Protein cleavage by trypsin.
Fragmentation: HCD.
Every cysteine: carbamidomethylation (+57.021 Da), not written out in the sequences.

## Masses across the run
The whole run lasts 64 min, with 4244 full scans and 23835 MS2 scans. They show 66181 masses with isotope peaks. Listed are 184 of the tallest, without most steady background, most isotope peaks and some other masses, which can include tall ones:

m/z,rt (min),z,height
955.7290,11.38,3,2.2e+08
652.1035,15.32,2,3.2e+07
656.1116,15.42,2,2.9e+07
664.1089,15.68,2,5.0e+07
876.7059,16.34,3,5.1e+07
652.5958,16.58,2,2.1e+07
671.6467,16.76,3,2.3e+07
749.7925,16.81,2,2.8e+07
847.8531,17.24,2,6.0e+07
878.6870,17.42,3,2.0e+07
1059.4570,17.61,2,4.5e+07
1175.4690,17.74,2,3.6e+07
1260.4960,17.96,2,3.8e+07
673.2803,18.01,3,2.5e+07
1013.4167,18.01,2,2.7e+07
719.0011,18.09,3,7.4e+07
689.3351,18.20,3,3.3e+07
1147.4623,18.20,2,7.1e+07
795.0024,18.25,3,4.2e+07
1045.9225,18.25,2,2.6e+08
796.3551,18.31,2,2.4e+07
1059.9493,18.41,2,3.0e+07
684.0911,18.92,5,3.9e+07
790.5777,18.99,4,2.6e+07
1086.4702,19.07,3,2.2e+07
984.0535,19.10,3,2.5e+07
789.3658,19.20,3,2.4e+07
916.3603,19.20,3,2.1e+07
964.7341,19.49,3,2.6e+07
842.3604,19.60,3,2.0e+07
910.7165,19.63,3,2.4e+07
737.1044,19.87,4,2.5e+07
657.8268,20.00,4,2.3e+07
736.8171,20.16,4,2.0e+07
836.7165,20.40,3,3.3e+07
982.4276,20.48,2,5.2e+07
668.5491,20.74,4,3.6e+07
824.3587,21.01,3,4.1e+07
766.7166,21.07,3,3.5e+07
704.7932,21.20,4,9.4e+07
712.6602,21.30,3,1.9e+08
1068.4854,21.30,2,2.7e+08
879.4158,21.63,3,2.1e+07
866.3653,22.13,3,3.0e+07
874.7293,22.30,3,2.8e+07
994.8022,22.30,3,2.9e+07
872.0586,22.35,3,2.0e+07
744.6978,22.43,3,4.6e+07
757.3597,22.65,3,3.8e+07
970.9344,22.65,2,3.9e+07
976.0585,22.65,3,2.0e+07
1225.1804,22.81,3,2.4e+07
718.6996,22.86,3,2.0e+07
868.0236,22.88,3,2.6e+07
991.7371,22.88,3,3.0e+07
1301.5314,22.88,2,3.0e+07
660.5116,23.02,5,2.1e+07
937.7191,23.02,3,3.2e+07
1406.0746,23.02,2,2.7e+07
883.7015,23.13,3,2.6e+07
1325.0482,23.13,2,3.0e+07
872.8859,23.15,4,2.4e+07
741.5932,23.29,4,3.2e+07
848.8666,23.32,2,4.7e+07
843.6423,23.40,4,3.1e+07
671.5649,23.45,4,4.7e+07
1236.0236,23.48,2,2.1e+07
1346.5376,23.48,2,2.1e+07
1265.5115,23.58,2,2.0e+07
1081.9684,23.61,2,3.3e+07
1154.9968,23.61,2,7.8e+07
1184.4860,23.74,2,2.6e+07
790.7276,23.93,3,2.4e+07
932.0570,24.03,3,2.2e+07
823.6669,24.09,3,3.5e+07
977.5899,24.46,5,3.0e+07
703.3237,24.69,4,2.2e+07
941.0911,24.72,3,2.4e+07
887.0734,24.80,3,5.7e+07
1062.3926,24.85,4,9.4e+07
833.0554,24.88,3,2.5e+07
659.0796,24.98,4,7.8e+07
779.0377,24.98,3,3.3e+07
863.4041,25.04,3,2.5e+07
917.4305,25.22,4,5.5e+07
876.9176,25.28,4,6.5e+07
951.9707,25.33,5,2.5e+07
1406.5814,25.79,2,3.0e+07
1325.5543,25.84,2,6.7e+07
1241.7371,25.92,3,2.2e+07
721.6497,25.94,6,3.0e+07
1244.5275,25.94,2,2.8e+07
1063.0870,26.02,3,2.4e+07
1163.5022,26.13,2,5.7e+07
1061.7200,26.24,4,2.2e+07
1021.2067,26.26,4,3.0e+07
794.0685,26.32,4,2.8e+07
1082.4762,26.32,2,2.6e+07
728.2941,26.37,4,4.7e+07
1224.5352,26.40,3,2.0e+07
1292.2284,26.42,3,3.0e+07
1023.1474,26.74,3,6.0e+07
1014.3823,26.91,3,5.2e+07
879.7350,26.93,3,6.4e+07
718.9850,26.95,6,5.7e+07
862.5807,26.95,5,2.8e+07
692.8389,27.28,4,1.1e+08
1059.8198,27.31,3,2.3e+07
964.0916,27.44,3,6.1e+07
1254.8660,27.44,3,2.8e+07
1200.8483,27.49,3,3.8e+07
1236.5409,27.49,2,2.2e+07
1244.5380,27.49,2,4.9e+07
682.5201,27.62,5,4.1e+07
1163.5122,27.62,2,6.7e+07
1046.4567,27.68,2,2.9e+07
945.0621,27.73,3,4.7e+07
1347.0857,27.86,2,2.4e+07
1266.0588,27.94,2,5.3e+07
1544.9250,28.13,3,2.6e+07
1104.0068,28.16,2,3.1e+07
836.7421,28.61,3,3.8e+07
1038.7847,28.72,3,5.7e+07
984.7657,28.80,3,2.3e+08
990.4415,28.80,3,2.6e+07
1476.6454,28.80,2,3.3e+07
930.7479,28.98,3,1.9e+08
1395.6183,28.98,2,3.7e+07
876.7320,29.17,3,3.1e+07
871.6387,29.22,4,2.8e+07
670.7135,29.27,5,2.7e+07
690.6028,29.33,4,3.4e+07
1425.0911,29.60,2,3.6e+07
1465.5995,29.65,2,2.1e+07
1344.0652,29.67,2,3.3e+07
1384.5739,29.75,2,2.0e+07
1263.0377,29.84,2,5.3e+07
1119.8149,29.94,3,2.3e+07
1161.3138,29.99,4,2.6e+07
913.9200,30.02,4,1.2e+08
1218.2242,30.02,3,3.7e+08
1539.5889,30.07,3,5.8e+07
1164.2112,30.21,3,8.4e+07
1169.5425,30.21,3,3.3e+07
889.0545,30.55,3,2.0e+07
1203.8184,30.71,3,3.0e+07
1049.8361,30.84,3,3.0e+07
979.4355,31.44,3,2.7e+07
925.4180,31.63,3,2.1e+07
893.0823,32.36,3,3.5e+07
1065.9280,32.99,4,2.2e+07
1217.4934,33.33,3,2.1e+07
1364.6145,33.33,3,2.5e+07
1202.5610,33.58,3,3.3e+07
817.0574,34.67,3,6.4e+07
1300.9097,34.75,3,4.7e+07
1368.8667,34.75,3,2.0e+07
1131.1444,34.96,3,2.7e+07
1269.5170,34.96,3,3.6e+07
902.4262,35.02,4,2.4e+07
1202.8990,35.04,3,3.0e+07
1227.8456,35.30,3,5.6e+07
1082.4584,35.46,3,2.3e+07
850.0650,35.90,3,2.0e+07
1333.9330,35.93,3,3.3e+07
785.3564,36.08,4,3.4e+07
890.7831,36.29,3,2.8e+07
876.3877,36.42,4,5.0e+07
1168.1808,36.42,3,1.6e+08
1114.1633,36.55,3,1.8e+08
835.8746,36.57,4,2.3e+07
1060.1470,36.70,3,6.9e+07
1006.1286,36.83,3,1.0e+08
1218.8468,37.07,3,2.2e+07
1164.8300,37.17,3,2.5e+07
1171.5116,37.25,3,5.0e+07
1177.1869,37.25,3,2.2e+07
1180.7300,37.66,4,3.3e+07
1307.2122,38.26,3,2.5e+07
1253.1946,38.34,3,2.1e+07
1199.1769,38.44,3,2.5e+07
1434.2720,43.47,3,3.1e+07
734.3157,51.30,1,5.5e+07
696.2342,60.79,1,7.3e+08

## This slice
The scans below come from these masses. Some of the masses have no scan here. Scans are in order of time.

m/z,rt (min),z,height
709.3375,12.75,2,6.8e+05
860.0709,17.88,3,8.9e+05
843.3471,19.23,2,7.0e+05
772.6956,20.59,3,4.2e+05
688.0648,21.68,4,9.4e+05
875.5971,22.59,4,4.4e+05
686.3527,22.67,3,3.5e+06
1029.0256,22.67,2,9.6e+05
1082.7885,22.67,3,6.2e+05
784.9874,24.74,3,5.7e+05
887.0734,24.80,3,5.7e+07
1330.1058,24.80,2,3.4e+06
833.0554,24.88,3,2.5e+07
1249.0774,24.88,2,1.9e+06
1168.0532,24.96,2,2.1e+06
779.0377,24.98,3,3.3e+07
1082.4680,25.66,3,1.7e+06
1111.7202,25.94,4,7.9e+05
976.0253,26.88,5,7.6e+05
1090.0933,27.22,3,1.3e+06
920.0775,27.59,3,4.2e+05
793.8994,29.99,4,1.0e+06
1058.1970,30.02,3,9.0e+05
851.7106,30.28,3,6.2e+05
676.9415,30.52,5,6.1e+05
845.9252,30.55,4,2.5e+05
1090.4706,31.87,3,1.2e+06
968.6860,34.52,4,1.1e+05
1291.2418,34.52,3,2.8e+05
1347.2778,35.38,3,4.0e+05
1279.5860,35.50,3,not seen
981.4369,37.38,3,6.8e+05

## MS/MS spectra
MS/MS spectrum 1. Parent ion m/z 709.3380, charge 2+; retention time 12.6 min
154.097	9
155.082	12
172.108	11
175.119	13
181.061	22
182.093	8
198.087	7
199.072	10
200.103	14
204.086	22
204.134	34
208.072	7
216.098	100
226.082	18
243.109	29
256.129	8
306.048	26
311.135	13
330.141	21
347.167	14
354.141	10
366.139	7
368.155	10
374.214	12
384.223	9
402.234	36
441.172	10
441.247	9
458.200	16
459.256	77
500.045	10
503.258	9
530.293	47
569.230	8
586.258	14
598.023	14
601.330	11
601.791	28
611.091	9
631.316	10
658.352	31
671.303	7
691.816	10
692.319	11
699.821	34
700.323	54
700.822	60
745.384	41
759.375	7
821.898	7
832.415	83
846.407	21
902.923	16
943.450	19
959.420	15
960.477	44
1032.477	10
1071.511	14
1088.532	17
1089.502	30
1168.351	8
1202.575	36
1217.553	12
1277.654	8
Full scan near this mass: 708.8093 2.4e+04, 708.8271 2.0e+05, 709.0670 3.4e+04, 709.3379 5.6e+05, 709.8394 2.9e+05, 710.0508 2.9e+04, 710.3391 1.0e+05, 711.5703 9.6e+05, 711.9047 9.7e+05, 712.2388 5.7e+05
Proposed peptide: SQNQQSSGAAGPTGK
Estimated confidence: very high, 99%
Explained peaks: 216.098 -> b2 | 832.415 -> y10 | 459.256 -> y5 | 700.822 -> precursor-NH3(2+) | 530.293 -> y6 | 960.477 -> y11 | 745.384 -> y9 | 402.234 -> y4 | 1202.575 -> y13 | 204.134 -> y2 | 658.352 -> y8 | 243.109 -> int. QN | 601.791 -> y13(2+) | 330.141 -> b3 | 943.450 -> y11-NH3 | 1088.532 -> y12 | 458.200 -> b4 | 959.420 -> b10 | 586.258 -> b5 | 200.103 -> int. GAA | 1071.511 -> y12-NH3 | 155.082 -> int. GP | 601.330 -> y7 | 441.172 -> b4-NH3 | 199.072 -> b2-NH3 | 384.223 -> y4-H2O | 441.247 -> y5-H2O | 569.230 -> b5-NH3 | 256.129 -> int. GPT | 198.087 -> b2-H2O

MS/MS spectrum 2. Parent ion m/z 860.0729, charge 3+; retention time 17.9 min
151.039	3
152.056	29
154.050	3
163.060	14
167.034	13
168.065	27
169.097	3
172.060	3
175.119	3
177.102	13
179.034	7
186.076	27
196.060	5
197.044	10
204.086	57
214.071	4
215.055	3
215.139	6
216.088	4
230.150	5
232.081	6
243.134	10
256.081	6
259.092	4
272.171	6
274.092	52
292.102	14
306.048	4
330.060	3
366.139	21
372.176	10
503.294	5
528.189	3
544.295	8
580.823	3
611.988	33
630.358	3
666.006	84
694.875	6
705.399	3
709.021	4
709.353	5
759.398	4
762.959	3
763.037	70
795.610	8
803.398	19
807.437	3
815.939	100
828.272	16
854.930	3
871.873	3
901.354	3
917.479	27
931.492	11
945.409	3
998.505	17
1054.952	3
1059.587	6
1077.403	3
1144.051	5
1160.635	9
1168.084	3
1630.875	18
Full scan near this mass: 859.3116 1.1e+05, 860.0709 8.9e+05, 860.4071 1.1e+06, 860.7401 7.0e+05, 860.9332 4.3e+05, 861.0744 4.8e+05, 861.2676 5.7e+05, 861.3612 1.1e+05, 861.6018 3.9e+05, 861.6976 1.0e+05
Proposed peptide: IEEVTKKGNEAVASR + O-linked sugar of composition HexNAc1Hex1NeuAc2 (+947.323 Da) (site open)
Estimated confidence: high, 90%
Explained peaks: 815.939 -> Y0(2+) | 204.086 -> HexNAc | 274.092 -> NeuAc-H2O | 611.988 -> Y1(3+) | 917.479 -> Y1(2+) | 186.076 -> HexNAc-H2O | 168.065 -> HexNAc-2H2O | 366.139 -> HexHexNAc | 803.398 -> y8 | 1630.875 -> Y0 | 292.102 -> NeuAc | 931.492 -> y9 | 372.176 -> b3 | 243.134 -> b2 | 1160.635 -> y11 | 544.295 -> Y0(3+) | 1059.587 -> y10 | 694.875 -> y13(2+) | 215.139 -> a2 | 230.150 -> int. TK | 503.294 -> y5 | 759.398 -> y14(2+) | 259.092 -> int. EE | 175.119 -> y1 | 630.358 -> y12(2+) | 580.823 -> y11(2+)

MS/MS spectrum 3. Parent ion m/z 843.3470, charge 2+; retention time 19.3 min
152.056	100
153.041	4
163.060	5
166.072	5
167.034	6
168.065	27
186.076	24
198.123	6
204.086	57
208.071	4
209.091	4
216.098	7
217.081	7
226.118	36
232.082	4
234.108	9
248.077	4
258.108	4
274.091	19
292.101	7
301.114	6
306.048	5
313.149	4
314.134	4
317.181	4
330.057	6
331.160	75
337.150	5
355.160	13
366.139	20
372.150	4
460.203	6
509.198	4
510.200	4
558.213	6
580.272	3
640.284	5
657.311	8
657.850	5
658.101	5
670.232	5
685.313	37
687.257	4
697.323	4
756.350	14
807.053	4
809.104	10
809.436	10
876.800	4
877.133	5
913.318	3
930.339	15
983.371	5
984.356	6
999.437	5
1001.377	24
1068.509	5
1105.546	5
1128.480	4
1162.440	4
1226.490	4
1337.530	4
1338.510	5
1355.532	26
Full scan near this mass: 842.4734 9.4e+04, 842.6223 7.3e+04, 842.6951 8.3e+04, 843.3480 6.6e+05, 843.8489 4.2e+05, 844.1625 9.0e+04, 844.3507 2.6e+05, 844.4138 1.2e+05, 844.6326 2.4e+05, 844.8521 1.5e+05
Proposed peptide: ADNAGEEGGEAPQEPQS
Estimated confidence: very high, 99%
Explained peaks: 331.160 -> y3 | 685.313 -> y6 | 1355.532 -> b14 | 1001.377 -> b11 | 930.339 -> b10 | 756.350 -> y7 | 355.160 -> int. PQE | 234.108 -> y2 | 216.098 -> y2-H2O | 217.081 -> y2-NH3 | 984.356 -> b11-NH3 | 301.114 -> b3 | 460.203 -> y4 | 558.213 -> b6 | 1338.510 -> b14-NH3 | 337.150 -> int. PQE-H2O | 983.371 -> b11-H2O | 999.437 -> y10 | 670.232 -> b7-NH3 | 314.134 -> y3-NH3 | 313.149 -> y3-H2O | 1128.480 -> y11 | 1226.490 -> b13 | 258.108 -> int. AGE | 372.150 -> b4 | 687.257 -> b7 | 1337.530 -> b14-H2O | 913.318 -> b10-NH3 | 580.272 -> int. PQEPQ

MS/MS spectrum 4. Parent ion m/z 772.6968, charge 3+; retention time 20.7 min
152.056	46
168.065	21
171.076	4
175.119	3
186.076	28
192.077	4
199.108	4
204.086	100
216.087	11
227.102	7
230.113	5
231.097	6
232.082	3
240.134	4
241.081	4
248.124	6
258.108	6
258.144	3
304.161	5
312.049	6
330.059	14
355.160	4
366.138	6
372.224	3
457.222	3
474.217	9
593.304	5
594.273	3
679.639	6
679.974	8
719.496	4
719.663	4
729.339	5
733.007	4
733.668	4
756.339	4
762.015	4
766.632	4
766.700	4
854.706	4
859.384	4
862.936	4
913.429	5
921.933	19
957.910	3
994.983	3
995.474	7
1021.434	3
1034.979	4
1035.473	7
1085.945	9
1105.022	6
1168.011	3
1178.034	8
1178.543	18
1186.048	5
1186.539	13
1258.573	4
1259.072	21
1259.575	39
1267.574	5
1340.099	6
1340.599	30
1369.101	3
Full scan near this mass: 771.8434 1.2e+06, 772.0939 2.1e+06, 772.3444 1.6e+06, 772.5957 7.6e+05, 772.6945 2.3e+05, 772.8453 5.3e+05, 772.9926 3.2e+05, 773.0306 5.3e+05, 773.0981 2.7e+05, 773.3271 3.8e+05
Proposed peptide: EKGAPPPGEPGLSHSGSEQPEQT
Estimated confidence: low, 60%
Explained peaks: 921.933 -> b19(2+) | 474.217 -> y4 | 1035.473 -> b21(2+) iso1 | 248.124 -> y2 | 231.097 -> y2-NH3 | 230.113 -> y2-H2O | 1034.979 -> b21(2+) | 240.134 -> b2-H2O | 258.144 -> b2

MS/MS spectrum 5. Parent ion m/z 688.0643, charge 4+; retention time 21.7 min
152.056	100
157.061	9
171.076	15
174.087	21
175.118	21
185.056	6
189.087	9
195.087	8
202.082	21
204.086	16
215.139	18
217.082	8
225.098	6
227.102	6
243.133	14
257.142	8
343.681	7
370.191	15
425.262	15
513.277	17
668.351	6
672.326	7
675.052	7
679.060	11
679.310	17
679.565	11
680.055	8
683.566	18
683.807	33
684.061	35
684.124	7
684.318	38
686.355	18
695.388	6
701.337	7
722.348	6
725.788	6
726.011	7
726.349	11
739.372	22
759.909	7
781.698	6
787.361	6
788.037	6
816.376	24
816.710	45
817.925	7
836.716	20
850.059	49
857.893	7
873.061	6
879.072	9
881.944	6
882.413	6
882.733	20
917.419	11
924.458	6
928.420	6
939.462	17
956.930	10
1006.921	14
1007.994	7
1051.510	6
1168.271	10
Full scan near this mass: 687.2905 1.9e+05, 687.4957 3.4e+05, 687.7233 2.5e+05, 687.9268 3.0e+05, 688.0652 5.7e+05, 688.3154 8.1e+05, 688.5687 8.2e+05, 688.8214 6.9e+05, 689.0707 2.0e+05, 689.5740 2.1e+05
Proposed peptide: NSTSEESHDEDEIRPVQQQDLHR
Estimated confidence: very high, 99%
Explained peaks: 850.059 -> y21(3+) | 816.710 -> y20(3+) iso1 | 684.318 -> precursor-NH3(4+) iso2 | 684.061 -> precursor-NH3(4+) iso1 | 683.807 -> precursor-NH3(4+) | 816.376 -> y20(3+) | 175.118 -> y1 | 202.082 -> b2 | 174.087 -> a2 | 683.566 -> precursor-H2O(4+) | 939.462 -> y15(2+) | 425.262 -> y3 | 879.072 -> y22(3+) | 1007.994 -> y16(2+) | 701.337 -> y17(3+) | 759.909 -> y12(2+) | 672.326 -> y16(3+) | 185.056 -> b2-NH3 | 881.944 -> y14(2+) | 695.388 -> y11(2+) | 787.361 -> y19(3+) | 1051.510 -> y17(2+) | 668.351 -> y5 | 924.458 -> y7

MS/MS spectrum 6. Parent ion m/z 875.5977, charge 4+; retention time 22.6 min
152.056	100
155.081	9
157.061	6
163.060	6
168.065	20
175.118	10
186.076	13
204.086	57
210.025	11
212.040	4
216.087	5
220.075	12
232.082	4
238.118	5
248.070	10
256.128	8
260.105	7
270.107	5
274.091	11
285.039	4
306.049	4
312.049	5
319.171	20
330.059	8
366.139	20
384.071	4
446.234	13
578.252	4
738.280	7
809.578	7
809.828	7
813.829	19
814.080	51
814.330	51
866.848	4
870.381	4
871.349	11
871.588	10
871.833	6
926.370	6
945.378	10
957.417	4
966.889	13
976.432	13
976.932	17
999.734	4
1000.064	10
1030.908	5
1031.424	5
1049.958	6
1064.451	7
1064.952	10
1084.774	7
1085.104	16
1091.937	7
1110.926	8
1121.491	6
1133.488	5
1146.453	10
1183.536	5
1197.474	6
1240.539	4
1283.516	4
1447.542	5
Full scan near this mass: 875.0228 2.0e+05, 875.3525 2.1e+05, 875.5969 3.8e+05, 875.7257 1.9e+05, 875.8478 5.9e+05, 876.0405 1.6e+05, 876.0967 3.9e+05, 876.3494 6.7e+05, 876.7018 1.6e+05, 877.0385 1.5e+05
Proposed peptide: CSPGTYGPDCLACQGGSQRPCSGNGHCSGDGSR
Estimated confidence: high, 90%
Explained peaks: 814.080 -> y31(4+) iso1 | 814.330 -> y31(4+) iso2 | 319.171 -> y3 | 813.829 -> y31(4+) | 1085.104 -> y31(3+) iso1 | 966.889 -> y19(2+) | 220.075 -> a2 | 871.349 -> precursor-NH3(4+) | 945.378 -> y27(3+) | 1000.064 -> y28(3+) iso1 | 175.118 -> y1 | 248.070 -> b2 | 1146.453 -> y22(2+) | 1110.926 -> y21(2+) | 1084.774 -> y31(3+) | 738.280 -> y7 | 926.370 -> y26(3+) | 1030.908 -> y20(2+) | 1447.542 -> y14 | 999.734 -> y28(3+) | 578.252 -> y6

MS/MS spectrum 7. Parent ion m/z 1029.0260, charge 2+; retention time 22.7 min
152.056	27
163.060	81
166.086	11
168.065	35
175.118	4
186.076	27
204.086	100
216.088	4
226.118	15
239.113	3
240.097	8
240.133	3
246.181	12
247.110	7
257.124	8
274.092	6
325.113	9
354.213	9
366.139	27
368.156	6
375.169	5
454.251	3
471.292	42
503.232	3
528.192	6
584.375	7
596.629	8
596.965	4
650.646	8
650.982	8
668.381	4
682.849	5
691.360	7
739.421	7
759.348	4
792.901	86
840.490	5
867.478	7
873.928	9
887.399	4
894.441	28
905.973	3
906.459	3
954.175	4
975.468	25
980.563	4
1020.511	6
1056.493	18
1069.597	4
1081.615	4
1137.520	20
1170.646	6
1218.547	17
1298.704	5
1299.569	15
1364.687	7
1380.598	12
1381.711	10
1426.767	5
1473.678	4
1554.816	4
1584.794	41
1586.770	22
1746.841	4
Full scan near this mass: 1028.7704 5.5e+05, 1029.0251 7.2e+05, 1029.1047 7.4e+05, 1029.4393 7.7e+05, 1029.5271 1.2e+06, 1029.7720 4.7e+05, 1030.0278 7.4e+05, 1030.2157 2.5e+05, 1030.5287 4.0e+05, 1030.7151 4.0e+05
Proposed peptide: VM(ox)QQQQQTTQQQLPQKV
Estimated confidence: very high, 99%
Explained peaks: 471.292 -> y4 | 1586.770 -> b13 | 246.181 -> y2 | 247.110 -> b2 | 584.375 -> y5 | 1020.511 -> precursor-NH3(2+) | 1170.646 -> y10 | 840.490 -> y7 | 1298.704 -> y11 | 375.169 -> b3 | 1426.767 -> y12 | 1069.597 -> y9 | 759.348 -> b6 | 1473.678 -> b12 | 1554.816 -> y13 | 887.399 -> b7 | 905.973 -> y15(2+) | 503.232 -> b4

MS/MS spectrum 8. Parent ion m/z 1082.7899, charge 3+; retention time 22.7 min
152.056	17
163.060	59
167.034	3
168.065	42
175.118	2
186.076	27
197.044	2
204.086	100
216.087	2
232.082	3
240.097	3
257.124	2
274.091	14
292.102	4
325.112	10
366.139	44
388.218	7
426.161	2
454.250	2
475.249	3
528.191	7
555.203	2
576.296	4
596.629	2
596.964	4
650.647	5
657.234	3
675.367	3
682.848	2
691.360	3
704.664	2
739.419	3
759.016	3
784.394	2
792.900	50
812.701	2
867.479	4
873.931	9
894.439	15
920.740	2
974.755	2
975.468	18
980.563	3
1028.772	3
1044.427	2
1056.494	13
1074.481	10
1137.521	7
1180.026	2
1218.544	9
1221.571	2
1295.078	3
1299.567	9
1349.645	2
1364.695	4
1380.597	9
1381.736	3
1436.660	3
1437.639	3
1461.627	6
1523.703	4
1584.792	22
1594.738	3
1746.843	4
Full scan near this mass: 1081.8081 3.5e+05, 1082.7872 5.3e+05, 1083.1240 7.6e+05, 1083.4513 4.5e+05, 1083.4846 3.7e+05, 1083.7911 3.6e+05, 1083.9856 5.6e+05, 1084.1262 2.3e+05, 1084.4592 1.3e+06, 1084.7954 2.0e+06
Proposed peptide: DNATLQATLHAAR, glycosylated (about 1865 Da of glycan, composition uncertain)
Estimated confidence: high, 90%
Explained peaks: 204.086 -> HexNAc | 792.900 -> Y1(2+) | 366.139 -> HexHexNAc | 168.065 -> HexNAc-2H2O | 186.076 -> HexNAc-H2O | 1584.792 -> Y1 | 975.468 -> Y3(2+) | 894.439 -> Y2(2+) | 1056.494 -> Y4(2+) | 1137.521 -> Y5(2+) | 528.191 -> Hex2HexNAc | 650.647 -> Y3(3+) | 596.964 -> Y2(3+) iso1 | 867.479 -> y8 | 980.563 -> y9 | 739.419 -> y7 | 691.360 -> Y0(2+) | 596.629 -> Y2(3+) | 704.664 -> Y4(3+) | 175.118 -> y1 | 454.250 -> y4

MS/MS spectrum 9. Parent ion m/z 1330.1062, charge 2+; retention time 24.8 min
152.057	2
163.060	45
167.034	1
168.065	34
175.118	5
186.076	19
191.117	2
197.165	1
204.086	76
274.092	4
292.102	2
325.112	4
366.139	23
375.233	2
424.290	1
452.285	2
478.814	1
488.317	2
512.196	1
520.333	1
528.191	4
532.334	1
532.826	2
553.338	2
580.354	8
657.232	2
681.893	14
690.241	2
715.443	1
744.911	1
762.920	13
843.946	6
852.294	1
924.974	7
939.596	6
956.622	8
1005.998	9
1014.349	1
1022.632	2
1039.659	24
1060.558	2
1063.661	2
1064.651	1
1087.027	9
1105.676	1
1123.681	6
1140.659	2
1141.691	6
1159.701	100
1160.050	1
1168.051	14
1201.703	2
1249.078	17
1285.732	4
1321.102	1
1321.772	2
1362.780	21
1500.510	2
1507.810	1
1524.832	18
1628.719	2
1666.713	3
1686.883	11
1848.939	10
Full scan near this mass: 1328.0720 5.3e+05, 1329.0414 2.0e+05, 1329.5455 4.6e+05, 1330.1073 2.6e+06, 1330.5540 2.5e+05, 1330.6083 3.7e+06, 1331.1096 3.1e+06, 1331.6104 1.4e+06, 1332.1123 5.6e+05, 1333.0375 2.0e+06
Proposed peptide: KLLN(HexNAc2Hex8)LTVR
Estimated confidence: high, 90%
Explained peaks: 1159.701 -> Y1 | 204.086 -> HexNAc | 168.065 -> HexNAc-2H2O | 366.139 -> HexHexNAc | 1362.780 -> Y2 | 186.076 -> HexNAc-H2O | 1524.832 -> Y3 | 681.893 -> Y2(2+) | 762.920 -> Y3(2+) | 1686.883 -> Y4 | 1848.939 -> Y5 | 580.354 -> Y1(2+) | 956.622 -> Y0 | 924.974 -> Y5(2+) | 843.946 -> Y4(2+) | 175.118 -> y1 | 528.191 -> Hex2HexNAc | 375.233 -> y3 | 488.317 -> y4 | 452.285 -> b4-NH3 | 478.814 -> Y0(2+) | 715.443 -> y6

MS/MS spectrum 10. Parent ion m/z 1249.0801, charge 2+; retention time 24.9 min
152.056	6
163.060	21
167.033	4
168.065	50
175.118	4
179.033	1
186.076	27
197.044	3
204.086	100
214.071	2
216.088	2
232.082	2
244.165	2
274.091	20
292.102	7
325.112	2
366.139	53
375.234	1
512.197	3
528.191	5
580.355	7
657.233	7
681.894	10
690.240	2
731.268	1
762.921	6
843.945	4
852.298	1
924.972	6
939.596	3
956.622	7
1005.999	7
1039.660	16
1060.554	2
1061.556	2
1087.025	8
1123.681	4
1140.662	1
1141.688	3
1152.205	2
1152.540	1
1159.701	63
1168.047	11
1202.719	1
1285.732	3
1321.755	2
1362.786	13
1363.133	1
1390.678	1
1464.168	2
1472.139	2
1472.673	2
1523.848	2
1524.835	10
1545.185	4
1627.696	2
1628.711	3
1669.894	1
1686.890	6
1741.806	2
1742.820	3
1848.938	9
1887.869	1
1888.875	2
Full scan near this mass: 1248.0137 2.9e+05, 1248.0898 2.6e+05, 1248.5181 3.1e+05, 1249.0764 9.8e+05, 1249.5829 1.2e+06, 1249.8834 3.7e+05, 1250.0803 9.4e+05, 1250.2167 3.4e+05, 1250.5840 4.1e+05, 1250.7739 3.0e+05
Proposed peptide: KLLNLTVR, glycosylated (about 1541 Da of glycan, composition uncertain)
Estimated confidence: high, 90%
Explained peaks: 204.086 -> HexNAc | 1159.701 -> Y1 | 366.139 -> HexHexNAc | 168.065 -> HexNAc-2H2O | 186.076 -> HexNAc-H2O | 1362.786 -> Y2 | 1524.835 -> Y3 | 681.894 -> Y2(2+) | 1848.938 -> Y5 | 580.355 -> Y1(2+) | 956.622 -> Y0 | 924.972 -> Y5(2+) | 1686.890 -> Y4 | 762.921 -> Y3(2+) | 528.191 -> Hex2HexNAc | 175.118 -> y1 | 843.945 -> Y4(2+) | 375.234 -> y3

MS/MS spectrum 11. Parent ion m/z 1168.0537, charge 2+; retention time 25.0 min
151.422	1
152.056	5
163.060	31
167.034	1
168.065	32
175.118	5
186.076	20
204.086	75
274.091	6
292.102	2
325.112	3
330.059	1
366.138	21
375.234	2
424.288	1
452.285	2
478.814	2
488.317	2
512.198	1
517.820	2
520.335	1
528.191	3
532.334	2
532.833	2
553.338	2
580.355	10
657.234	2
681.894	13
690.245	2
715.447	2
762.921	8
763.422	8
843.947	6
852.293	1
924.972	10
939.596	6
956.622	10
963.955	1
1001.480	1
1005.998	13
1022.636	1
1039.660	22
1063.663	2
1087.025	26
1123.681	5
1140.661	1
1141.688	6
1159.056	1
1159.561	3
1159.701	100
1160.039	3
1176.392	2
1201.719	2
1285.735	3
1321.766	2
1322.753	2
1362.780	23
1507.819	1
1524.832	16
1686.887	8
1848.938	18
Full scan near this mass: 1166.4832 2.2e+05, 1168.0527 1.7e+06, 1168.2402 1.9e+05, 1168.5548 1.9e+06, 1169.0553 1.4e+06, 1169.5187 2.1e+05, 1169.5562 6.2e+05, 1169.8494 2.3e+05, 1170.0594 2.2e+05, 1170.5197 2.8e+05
Proposed peptide: KLLN(HexNAc2Hex6)LTVR
Estimated confidence: high, 90%
Explained peaks: 1159.701 -> Y1 | 204.086 -> HexNAc | 168.065 -> HexNAc-2H2O | 1362.780 -> Y2 | 366.138 -> HexHexNAc | 186.076 -> HexNAc-H2O | 1848.938 -> Y5 | 1524.832 -> Y3 | 681.894 -> Y2(2+) | 924.972 -> Y5(2+) | 956.622 -> Y0 | 580.355 -> Y1(2+) | 1686.887 -> Y4 | 763.422 -> Y3(2+) iso1 | 762.921 -> Y3(2+) | 843.947 -> Y4(2+) | 175.118 -> y1 | 528.191 -> Hex2HexNAc | 715.447 -> y6 | 375.234 -> y3 | 488.317 -> y4 | 478.814 -> Y0(2+) | 452.285 -> b4-NH3

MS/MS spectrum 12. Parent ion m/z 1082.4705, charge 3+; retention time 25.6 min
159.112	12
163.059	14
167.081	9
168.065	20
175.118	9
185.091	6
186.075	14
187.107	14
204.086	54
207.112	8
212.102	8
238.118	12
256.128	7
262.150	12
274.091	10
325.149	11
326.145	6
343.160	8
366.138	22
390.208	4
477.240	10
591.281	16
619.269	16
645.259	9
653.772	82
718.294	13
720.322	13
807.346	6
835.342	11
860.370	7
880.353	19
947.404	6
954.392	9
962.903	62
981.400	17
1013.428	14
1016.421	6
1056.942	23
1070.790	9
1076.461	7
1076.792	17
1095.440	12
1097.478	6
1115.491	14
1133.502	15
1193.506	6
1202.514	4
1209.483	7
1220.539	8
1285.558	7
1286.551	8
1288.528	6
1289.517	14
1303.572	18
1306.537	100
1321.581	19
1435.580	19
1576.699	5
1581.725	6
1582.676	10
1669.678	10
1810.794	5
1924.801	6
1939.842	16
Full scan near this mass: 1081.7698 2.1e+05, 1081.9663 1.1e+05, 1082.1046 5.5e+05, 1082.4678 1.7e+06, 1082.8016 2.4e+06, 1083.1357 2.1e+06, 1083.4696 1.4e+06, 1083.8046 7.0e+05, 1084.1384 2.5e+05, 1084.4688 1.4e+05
Proposed peptide: SVANGSQSESSVSTPSASFEPNNTCENSQSR
Estimated confidence: very high, 99%
Explained peaks: 1306.537 -> y11 | 653.772 -> y11(2+) | 962.903 -> y17(2+) | 1056.942 -> y19(2+) | 1321.581 -> b14 | 1435.580 -> y12 | 880.353 -> y7 | 1303.572 -> b14-H2O | 1076.792 -> precursor-NH3(3+) | 981.400 -> y8 | 619.269 -> int. PSASFE | 1939.842 -> b20 | 591.281 -> y5 | 1133.502 -> b12 | 187.107 -> b2 | 1013.428 -> y18(2+) | 1115.491 -> b12-H2O | 1289.517 -> y11-NH3 | 718.294 -> y12(2+) | 720.322 -> y6 | 159.112 -> a2 | 262.150 -> y2 | 238.118 -> int. PSA-H2O | 1095.440 -> y9 | 835.342 -> y14(2+) | 1669.678 -> y14 | 477.240 -> y4 | 167.081 -> int. PS-H2O | 175.118 -> y1 | 954.392 -> y17-NH3(2+) | 645.259 -> y11-NH3(2+) | 343.160 -> int. PSAS | 1220.539 -> b13 | 212.102 -> int. PN | 1209.483 -> y10 | 256.128 -> int. PSA | 860.370 -> b9 | 1076.461 -> precursor-H2O(3+) | 1097.478 -> y20-H2O(2+) | 1016.421 -> b11-H2O | 326.145 -> int. PNN | 1288.528 -> y11-H2O | 1193.506 -> y22(2+) | 947.404 -> b10 | 1924.801 -> y17 | 185.091 -> int. PS | 1810.794 -> b19 | 1576.699 -> b17 | 1202.514 -> b13-H2O | 390.208 -> y3

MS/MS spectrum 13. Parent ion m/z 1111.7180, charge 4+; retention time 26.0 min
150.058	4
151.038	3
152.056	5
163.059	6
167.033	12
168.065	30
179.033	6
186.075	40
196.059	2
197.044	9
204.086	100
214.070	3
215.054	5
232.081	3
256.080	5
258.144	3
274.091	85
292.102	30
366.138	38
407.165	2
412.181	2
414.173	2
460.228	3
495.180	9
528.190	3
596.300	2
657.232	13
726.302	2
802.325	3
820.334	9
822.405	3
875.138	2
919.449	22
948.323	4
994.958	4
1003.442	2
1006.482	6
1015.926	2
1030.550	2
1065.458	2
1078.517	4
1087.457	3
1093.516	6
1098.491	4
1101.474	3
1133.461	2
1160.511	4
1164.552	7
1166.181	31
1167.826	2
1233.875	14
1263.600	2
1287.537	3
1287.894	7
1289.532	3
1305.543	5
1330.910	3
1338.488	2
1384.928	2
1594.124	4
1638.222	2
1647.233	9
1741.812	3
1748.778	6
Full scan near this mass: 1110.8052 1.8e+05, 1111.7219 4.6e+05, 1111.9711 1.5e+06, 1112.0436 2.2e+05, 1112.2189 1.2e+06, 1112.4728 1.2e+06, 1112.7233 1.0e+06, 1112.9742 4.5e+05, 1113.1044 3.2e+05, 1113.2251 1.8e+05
Proposed peptide: EFHHGPDPTDTAPGEQAQDVASSPPESSFQK and O-linked sugar of composition HexNAc2Hex1NeuAc2 (+1150.402 Da), position not fixed by the fragments
Estimated confidence: high, 90%
Explained peaks: 204.086 -> HexNAc | 274.091 -> NeuAc-H2O | 186.075 -> HexNAc-H2O | 366.138 -> HexHexNAc | 1166.181 -> Y1(3+) | 292.102 -> NeuAc | 168.065 -> HexNAc-2H2O | 919.449 -> y8 | 657.232 -> HexHexNAcNeuAc | 1647.233 -> Y0(2+) | 820.334 -> b7 | 1164.552 -> y11 | 1006.482 -> y9 | 1093.516 -> y10 | 1748.778 -> Y1(2+) | 1305.543 -> b12 | 1098.491 -> Y0(3+) | 994.958 -> y19(2+) | 1287.537 -> b12-H2O | 802.325 -> b7-H2O | 822.405 -> y7 | 258.144 -> y2-NH3 | 460.228 -> y8(2+) | 1065.458 -> b20(2+) | 1133.461 -> b10 | 412.181 -> int. PGEQ | 596.300 -> y5 | 414.173 -> b3 | 1015.926 -> b19(2+) | 407.165 -> int. HGPD

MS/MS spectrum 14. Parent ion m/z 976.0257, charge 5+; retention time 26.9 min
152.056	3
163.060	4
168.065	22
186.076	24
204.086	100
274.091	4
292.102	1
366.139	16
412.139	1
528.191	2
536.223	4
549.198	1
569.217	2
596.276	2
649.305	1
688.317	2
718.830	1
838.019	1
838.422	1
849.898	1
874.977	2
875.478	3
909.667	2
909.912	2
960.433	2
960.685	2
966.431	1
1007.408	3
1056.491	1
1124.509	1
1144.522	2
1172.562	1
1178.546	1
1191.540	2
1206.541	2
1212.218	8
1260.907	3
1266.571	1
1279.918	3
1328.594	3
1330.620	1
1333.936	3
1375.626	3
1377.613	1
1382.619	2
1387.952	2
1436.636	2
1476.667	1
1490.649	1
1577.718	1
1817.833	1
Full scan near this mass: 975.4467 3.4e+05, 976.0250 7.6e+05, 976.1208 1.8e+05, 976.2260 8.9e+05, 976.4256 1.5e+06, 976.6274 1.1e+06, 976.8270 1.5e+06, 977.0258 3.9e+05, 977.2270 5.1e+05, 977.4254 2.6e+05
Proposed peptide: NCHHSGSQVPLIHCNLTTPSPQNISNCR, glycosylated (about 1648 Da of glycan, composition uncertain)
Estimated confidence: high, 90%
Explained peaks: 204.086 -> HexNAc | 186.076 -> HexNAc-H2O | 168.065 -> HexNAc-2H2O | 366.139 -> HexHexNAc | 1212.218 -> Y2(3+) | 536.223 -> y4 | 1260.907 -> Y2+Fuc(3+) | 1007.408 -> b9 | 1144.522 -> Y1(3+) | 528.191 -> Hex2HexNAc | 412.139 -> b3 | 1330.620 -> b12 | 549.198 -> b4 | 649.305 -> y5 | 1817.833 -> Y2(2+)

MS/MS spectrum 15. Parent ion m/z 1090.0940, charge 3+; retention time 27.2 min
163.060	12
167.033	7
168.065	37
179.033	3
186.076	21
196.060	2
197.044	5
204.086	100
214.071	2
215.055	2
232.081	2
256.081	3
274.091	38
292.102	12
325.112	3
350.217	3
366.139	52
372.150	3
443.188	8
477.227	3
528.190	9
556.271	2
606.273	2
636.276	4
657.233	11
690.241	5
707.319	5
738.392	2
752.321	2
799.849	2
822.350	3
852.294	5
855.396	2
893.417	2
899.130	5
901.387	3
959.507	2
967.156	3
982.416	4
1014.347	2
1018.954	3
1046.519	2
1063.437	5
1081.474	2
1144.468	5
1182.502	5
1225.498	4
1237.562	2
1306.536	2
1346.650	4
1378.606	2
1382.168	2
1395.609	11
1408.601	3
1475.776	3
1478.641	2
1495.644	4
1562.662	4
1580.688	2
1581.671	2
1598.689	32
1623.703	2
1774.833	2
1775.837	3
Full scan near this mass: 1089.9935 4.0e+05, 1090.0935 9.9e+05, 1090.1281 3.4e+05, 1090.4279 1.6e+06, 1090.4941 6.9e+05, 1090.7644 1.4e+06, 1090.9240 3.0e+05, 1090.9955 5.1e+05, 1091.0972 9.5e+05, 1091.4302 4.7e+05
Proposed peptide: N(HexNAc3Hex6NeuAc1)VSCLWCNTNK
Estimated confidence: high, 90%
Explained peaks: 204.086 -> HexNAc | 366.139 -> HexHexNAc | 274.091 -> NeuAc-H2O | 168.065 -> HexNAc-2H2O | 1598.689 -> Y1 | 186.076 -> HexNAc-H2O | 292.102 -> NeuAc | 657.233 -> HexHexNAcNeuAc | 1395.609 -> Y0 | 528.190 -> Hex2HexNAc | 1182.502 -> y9 | 1144.468 -> Y5(2+) | 1063.437 -> Y4(2+) | 982.416 -> Y3(2+) | 636.276 -> y5 | 901.387 -> Y2(2+) | 822.350 -> y6 | 799.849 -> Y1(2+)

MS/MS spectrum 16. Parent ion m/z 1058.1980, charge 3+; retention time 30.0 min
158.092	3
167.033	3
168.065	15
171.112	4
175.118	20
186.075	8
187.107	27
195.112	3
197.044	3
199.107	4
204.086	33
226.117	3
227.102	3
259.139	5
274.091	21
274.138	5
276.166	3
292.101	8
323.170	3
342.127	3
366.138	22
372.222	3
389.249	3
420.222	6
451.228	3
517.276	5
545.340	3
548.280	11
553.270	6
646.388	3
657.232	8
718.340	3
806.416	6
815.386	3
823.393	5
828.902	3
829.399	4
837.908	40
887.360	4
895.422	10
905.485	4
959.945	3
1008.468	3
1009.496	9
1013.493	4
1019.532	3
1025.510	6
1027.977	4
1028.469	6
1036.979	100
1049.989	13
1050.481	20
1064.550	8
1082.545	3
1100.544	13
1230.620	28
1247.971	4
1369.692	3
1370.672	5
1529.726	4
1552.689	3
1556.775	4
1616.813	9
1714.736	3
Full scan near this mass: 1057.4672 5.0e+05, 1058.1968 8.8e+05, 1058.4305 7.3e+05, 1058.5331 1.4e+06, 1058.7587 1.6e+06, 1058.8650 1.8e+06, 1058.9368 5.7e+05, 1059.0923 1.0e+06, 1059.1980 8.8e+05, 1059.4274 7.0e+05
Proposed peptide: APQQQPPPQQPPPPQPPPQQPPPPPSYSPA
Estimated confidence: high, 90%
Explained peaks: 187.107 -> y2 | 1100.544 -> b10 | 1009.496 -> y10 | 1616.813 -> b15 | 553.270 -> b5 | 274.138 -> y3 | 1556.775 -> y15 | 718.340 -> y7 | 815.386 -> y8

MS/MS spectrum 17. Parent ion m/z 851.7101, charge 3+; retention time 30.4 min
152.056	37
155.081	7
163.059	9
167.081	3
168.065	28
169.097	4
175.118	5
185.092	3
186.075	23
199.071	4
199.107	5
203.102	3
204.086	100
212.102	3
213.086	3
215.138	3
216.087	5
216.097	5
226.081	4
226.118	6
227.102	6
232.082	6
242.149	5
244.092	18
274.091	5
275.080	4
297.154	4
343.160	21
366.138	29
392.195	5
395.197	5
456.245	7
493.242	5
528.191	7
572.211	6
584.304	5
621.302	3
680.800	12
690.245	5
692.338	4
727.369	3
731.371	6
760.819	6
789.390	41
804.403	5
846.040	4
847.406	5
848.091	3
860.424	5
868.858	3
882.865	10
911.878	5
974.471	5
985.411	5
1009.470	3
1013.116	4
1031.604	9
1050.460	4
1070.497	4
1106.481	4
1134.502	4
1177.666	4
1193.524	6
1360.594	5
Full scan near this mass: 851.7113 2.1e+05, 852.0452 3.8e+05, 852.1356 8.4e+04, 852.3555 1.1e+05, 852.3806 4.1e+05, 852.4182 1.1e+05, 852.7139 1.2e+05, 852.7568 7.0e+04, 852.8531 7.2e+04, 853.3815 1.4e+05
Proposed peptide: NEVLQFSTNCPECNAPAQTNMK
Estimated confidence: very high, 99%
Explained peaks: 789.390 -> y7 | 343.160 -> b3 | 244.092 -> b2 | 680.800 -> y12(2+) | 456.245 -> b4 | 731.371 -> b6 | 760.819 -> y13(2+) | 572.211 -> int. PECNA | 1193.524 -> b10 | 860.424 -> y8 | 395.197 -> y7(2+) | 493.242 -> y4 | 392.195 -> y3 | 216.097 -> a2 | 974.471 -> y9 | 985.411 -> y17(2+) | 1360.594 -> y12 | 584.304 -> b5 | 911.878 -> y16(2+) | 297.154 -> int. PAQ | 692.338 -> y6 | 1134.502 -> y10 | 846.040 -> precursor-NH3(3+) | 226.081 -> b2-H2O | 621.302 -> y5

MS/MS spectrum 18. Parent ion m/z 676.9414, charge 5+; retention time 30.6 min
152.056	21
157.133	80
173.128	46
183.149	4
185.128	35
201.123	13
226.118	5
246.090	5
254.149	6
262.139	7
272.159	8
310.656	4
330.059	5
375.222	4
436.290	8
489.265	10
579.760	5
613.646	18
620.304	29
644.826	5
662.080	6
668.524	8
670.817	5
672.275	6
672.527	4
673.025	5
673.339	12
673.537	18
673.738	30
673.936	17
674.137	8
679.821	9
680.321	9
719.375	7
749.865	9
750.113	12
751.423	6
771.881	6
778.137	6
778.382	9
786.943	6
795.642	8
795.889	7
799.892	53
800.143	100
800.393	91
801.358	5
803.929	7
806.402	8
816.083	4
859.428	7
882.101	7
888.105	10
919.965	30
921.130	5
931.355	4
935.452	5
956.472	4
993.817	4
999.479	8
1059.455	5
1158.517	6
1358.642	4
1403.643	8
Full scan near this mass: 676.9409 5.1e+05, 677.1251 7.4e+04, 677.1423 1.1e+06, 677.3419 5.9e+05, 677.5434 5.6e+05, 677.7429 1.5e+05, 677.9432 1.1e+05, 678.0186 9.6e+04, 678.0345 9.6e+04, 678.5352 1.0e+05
Proposed peptide: ALSIEESCRPGDKVPPIKPNAGEESVMNLDK
Estimated confidence: high, 90%
Explained peaks: 157.133 -> a2 | 185.128 -> b2 | 673.738 -> precursor-NH3(5+) iso1 | 919.965 -> y17(2+) | 620.304 -> y5 | 673.537 -> precursor-NH3(5+) | 613.646 -> y17(3+) | 673.936 -> precursor-NH3(5+) iso2 | 673.339 -> precursor-H2O(5+) | 489.265 -> y4 | 888.105 -> b25(3+) | 806.402 -> y7 | 436.290 -> int. PPIK | 272.159 -> b3 | 999.479 -> y27(3+) | 674.137 -> precursor-NH3(5+) iso3 | 1403.643 -> y13 | 262.139 -> y2 | 719.375 -> y6 | 771.881 -> b14(2+) | 254.149 -> b3-H2O | 921.130 -> b26(3+) | 935.452 -> y8 | 310.656 -> y5(2+) | 375.222 -> y3 | 816.083 -> b23(3+) | 956.472 -> y26(3+)

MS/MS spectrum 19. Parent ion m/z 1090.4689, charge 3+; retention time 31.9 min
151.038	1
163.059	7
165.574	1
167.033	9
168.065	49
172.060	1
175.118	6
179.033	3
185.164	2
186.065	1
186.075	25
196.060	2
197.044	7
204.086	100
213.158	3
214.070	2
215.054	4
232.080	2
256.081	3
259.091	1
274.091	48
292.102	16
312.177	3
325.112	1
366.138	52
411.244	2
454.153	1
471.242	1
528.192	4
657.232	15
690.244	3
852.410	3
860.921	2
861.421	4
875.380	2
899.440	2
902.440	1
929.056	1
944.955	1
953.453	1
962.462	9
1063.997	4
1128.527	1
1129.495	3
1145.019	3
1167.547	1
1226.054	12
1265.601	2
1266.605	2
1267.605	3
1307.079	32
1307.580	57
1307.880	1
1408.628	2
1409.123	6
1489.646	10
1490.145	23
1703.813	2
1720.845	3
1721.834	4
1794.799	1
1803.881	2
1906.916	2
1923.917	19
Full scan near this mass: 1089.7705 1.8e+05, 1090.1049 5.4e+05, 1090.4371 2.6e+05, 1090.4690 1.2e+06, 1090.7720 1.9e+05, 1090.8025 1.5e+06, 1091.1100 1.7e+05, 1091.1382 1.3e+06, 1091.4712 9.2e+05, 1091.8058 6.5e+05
Proposed peptide: VIEEFYN(HexNAc3Hex4NeuAc1)QTWVHR
Estimated confidence: high, 90%
Explained peaks: 204.086 -> HexNAc | 1307.580 -> Y5(2+) iso1 | 366.138 -> HexHexNAc | 168.065 -> HexNAc-2H2O | 274.091 -> NeuAc-H2O | 1307.079 -> Y5(2+) | 186.075 -> HexNAc-H2O | 1923.917 -> Y1 | 292.102 -> NeuAc | 657.232 -> HexHexNAcNeuAc | 1226.054 -> Y4(2+) | 962.462 -> Y1(2+) | 175.118 -> y1 | 1721.834 -> Y0 iso1 | 1063.997 -> Y2(2+) | 528.192 -> Hex2HexNAc | 861.421 -> Y0(2+) iso1 | 312.177 -> y2 | 1145.019 -> Y3(2+) | 213.158 -> b2 | 1720.845 -> Y0 | 185.164 -> a2 | 860.921 -> Y0(2+) | 411.244 -> y3 | 471.242 -> b4 | 259.091 -> int. EE

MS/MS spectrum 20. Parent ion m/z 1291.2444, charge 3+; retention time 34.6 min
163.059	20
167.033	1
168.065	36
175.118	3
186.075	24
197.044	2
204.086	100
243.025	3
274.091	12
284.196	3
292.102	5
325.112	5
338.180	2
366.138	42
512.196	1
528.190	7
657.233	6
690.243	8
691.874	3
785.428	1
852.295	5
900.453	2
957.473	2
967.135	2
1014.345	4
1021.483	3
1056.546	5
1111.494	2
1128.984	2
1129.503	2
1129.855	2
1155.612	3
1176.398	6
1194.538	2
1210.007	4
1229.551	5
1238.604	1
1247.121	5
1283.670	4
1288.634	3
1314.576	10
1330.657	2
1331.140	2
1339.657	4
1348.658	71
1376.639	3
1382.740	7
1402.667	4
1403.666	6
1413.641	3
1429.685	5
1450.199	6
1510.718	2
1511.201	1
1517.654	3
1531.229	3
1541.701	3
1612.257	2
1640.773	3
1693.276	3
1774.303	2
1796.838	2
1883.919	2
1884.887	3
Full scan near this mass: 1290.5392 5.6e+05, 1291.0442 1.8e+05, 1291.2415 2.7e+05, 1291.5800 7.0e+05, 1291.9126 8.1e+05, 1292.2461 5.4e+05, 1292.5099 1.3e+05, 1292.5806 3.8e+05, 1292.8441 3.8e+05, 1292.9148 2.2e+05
Proposed peptide: GLLYAASHSGVVQVPMANCSLYR, glycosylated (about 1378 Da of glycan, composition uncertain)
Estimated confidence: high, 90%
Explained peaks: 204.086 -> HexNAc | 1348.658 -> Y1(2+) | 366.138 -> HexHexNAc | 168.065 -> HexNAc-2H2O | 186.075 -> HexNAc-H2O | 528.190 -> Hex2HexNAc | 1382.740 -> b14 | 1450.199 -> Y2(2+) | 1056.546 -> b11 | 1247.121 -> Y0(2+) | 1283.670 -> b13 | 1155.612 -> b12 | 175.118 -> y1 | 691.874 -> b14(2+) | 1693.276 -> Y5(2+) | 284.196 -> b3 | 1531.229 -> Y3(2+) | 1612.257 -> Y4(2+) | 957.473 -> b10 | 1111.494 -> y9 | 900.453 -> b9 | 338.180 -> y2 | 967.135 -> Y2(3+)

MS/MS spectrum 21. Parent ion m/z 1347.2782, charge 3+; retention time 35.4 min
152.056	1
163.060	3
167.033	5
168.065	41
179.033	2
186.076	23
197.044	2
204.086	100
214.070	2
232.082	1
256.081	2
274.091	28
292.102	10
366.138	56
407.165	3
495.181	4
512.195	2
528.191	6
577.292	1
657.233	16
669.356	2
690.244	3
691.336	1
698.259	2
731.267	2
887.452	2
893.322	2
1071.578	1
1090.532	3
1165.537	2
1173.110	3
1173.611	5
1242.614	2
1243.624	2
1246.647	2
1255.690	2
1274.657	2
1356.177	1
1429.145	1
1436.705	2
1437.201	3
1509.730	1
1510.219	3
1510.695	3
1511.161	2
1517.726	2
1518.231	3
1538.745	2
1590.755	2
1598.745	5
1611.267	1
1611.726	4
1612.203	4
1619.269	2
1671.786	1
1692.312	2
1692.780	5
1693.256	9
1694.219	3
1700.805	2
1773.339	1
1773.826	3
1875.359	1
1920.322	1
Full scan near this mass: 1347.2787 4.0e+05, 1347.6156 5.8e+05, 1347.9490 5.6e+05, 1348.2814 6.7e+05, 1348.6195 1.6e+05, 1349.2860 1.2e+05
Proposed peptide: SLTQGSLIVGDLAPVN(HexNAc4Hex4Fuc1NeuAc1)GTSQGK
Estimated confidence: high, 90%
Explained peaks: 204.086 -> HexNAc | 366.138 -> HexHexNAc | 168.065 -> HexNAc-2H2O | 274.091 -> NeuAc-H2O | 186.076 -> HexNAc-H2O | 657.233 -> HexHexNAcNeuAc | 292.102 -> NeuAc | 528.191 -> Hex2HexNAc | 1173.611 -> Y1(2+) iso1 | 1518.231 -> Y5(2+) iso1 | 1437.201 -> Y4(2+) iso1 | 1173.110 -> Y1(2+) | 887.452 -> y9 | 1255.690 -> b13 | 669.356 -> b7-H2O | 1274.657 -> Y2(2+) | 1436.705 -> Y4(2+) | 1517.726 -> Y5(2+) | 1243.624 -> y13 | 512.195 -> HexHexNAcFuc | 577.292 -> y6 | 1071.578 -> b11 | 691.336 -> y7

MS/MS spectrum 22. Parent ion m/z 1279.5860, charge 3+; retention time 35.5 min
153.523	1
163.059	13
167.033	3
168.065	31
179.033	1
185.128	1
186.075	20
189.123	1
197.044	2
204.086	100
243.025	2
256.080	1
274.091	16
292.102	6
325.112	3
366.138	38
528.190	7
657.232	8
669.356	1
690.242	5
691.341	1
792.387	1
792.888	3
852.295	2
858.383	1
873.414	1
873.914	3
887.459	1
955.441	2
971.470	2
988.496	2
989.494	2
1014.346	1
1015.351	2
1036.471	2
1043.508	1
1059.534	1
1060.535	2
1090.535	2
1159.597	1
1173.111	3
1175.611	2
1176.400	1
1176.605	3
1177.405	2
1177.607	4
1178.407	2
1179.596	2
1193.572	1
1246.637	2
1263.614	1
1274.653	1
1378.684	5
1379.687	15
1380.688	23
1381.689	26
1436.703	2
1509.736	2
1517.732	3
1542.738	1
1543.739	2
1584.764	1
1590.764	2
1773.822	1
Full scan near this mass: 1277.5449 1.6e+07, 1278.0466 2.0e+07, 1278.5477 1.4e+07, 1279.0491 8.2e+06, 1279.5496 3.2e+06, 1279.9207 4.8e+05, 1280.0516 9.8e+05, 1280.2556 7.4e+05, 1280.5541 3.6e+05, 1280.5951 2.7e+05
Proposed peptide: no confident match

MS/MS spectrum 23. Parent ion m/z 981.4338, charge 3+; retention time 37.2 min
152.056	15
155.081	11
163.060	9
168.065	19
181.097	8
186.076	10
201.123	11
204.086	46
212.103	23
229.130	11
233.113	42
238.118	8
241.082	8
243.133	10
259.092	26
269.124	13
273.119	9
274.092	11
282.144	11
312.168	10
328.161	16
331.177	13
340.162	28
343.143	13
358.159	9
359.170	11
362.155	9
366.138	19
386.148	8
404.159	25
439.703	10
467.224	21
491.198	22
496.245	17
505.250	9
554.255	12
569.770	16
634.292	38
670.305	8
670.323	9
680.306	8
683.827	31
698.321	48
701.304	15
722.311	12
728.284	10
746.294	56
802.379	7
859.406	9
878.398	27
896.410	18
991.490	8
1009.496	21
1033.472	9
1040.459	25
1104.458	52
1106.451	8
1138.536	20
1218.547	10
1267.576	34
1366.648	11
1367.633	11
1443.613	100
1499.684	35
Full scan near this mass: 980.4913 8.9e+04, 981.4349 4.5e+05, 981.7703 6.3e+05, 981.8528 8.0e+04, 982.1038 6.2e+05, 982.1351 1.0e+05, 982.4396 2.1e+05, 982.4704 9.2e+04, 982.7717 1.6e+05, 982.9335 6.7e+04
Proposed peptide: SAGGMPGGMPGGFPGGGAPPSGGASSGPTIEEVD
Estimated confidence: high, 90%
Explained peaks: 1443.613 -> b18 | 746.294 -> b9 | 1104.458 -> b13 | 233.113 -> y2 | 1499.684 -> y16 | 340.162 -> int. PGGGA | 404.159 -> b5 | 212.103 -> int. PGG | 491.198 -> y4 | 467.224 -> int. PPSGGA | 269.124 -> int. PGGG | 343.143 -> int. GGMP | 359.170 -> int. PGGF | 282.144 -> int. PPS | 728.284 -> b9-H2O | 1218.547 -> y13 | 273.119 -> b4 | 1033.472 -> y10 | 358.159 -> int. EEV | 859.406 -> y8 | 362.155 -> y3 | 386.148 -> b5-H2O | 802.379 -> y7

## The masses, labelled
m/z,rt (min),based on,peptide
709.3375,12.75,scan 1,SQNQQSSGAAGPTGK
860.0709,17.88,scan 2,IEEVTKKGNEAVASR with O-linked sugar of composition HexNAc1Hex1NeuAc2 (+947.323 Da); the site is not settled
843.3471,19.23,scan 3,ADNAGEEGGEAPQEPQS
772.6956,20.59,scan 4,EKGAPPPGEPGLSHSGSEQPEQT (uncertain)
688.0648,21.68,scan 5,NSTSEESHDEDEIRPVQQQDLHR
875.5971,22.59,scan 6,CSPGTYGPDCLACQGGSQRPCSGNGHCSGDGSR
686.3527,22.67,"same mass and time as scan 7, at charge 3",VM(ox)QQQQQTTQQQLPQKV
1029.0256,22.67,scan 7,VM(ox)QQQQQTTQQQLPQKV
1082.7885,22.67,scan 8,"DNATLQATLHAAR, glycosylated (about 1865 Da of glycan, composition uncertain)"
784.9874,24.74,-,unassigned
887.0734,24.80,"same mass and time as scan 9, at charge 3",KLLN(HexNAc2Hex8)LTVR
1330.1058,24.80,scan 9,KLLN(HexNAc2Hex8)LTVR
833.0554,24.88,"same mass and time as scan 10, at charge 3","KLLNLTVR with an N-glycan of about 1541 Da, composition not settled"
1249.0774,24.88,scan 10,"KLLNLTVR, glycosylated (about 1541 Da of glycan, composition uncertain)"
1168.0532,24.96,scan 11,KLLN(HexNAc2Hex6)LTVR
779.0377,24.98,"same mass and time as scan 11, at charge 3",KLLN(HexNAc2Hex6)LTVR
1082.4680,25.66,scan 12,SVANGSQSESSVSTPSASFEPNNTCENSQSR
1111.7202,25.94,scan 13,"EFHHGPDPTDTAPGEQAQDVASSPPESSFQK, carrying O-linked sugar of composition HexNAc2Hex1NeuAc2 (+1150.402 Da) at an undetermined site"
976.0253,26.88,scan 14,"NCHHSGSQVPLIHCNLTTPSPQNISNCR, glycosylated (about 1648 Da of glycan, composition uncertain)"
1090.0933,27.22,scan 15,N(HexNAc3Hex6NeuAc1)VSCLWCNTNK
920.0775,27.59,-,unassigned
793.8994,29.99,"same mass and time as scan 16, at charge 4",APQQQPPPQQPPPPQPPPQQPPPPPSYSPA
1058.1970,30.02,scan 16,APQQQPPPQQPPPPQPPPQQPPPPPSYSPA
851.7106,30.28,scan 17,NEVLQFSTNCPECNAPAQTNMK
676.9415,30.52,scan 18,ALSIEESCRPGDKVPPIKPNAGEESVMNLDK
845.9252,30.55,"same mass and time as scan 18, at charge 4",ALSIEESCRPGDKVPPIKPNAGEESVMNLDK
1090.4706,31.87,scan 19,VIEEFYN(HexNAc3Hex4NeuAc1)QTWVHR
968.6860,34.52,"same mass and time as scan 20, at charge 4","GLLYAASHSGVVQVPMANCSLYR with an N-glycan of about 1378 Da, composition not settled"
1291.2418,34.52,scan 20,GLLYAASHSGVVQVPMANCSLYR plus an N-glycan near 1378 Da; its composition is open
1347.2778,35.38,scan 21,SLTQGSLIVGDLAPVN(HexNAc4Hex4Fuc1NeuAc1)GTSQGK
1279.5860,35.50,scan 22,unassigned
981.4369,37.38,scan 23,SAGGMPGGMPGGFPGGGAPPSGGASSGPTIEEVD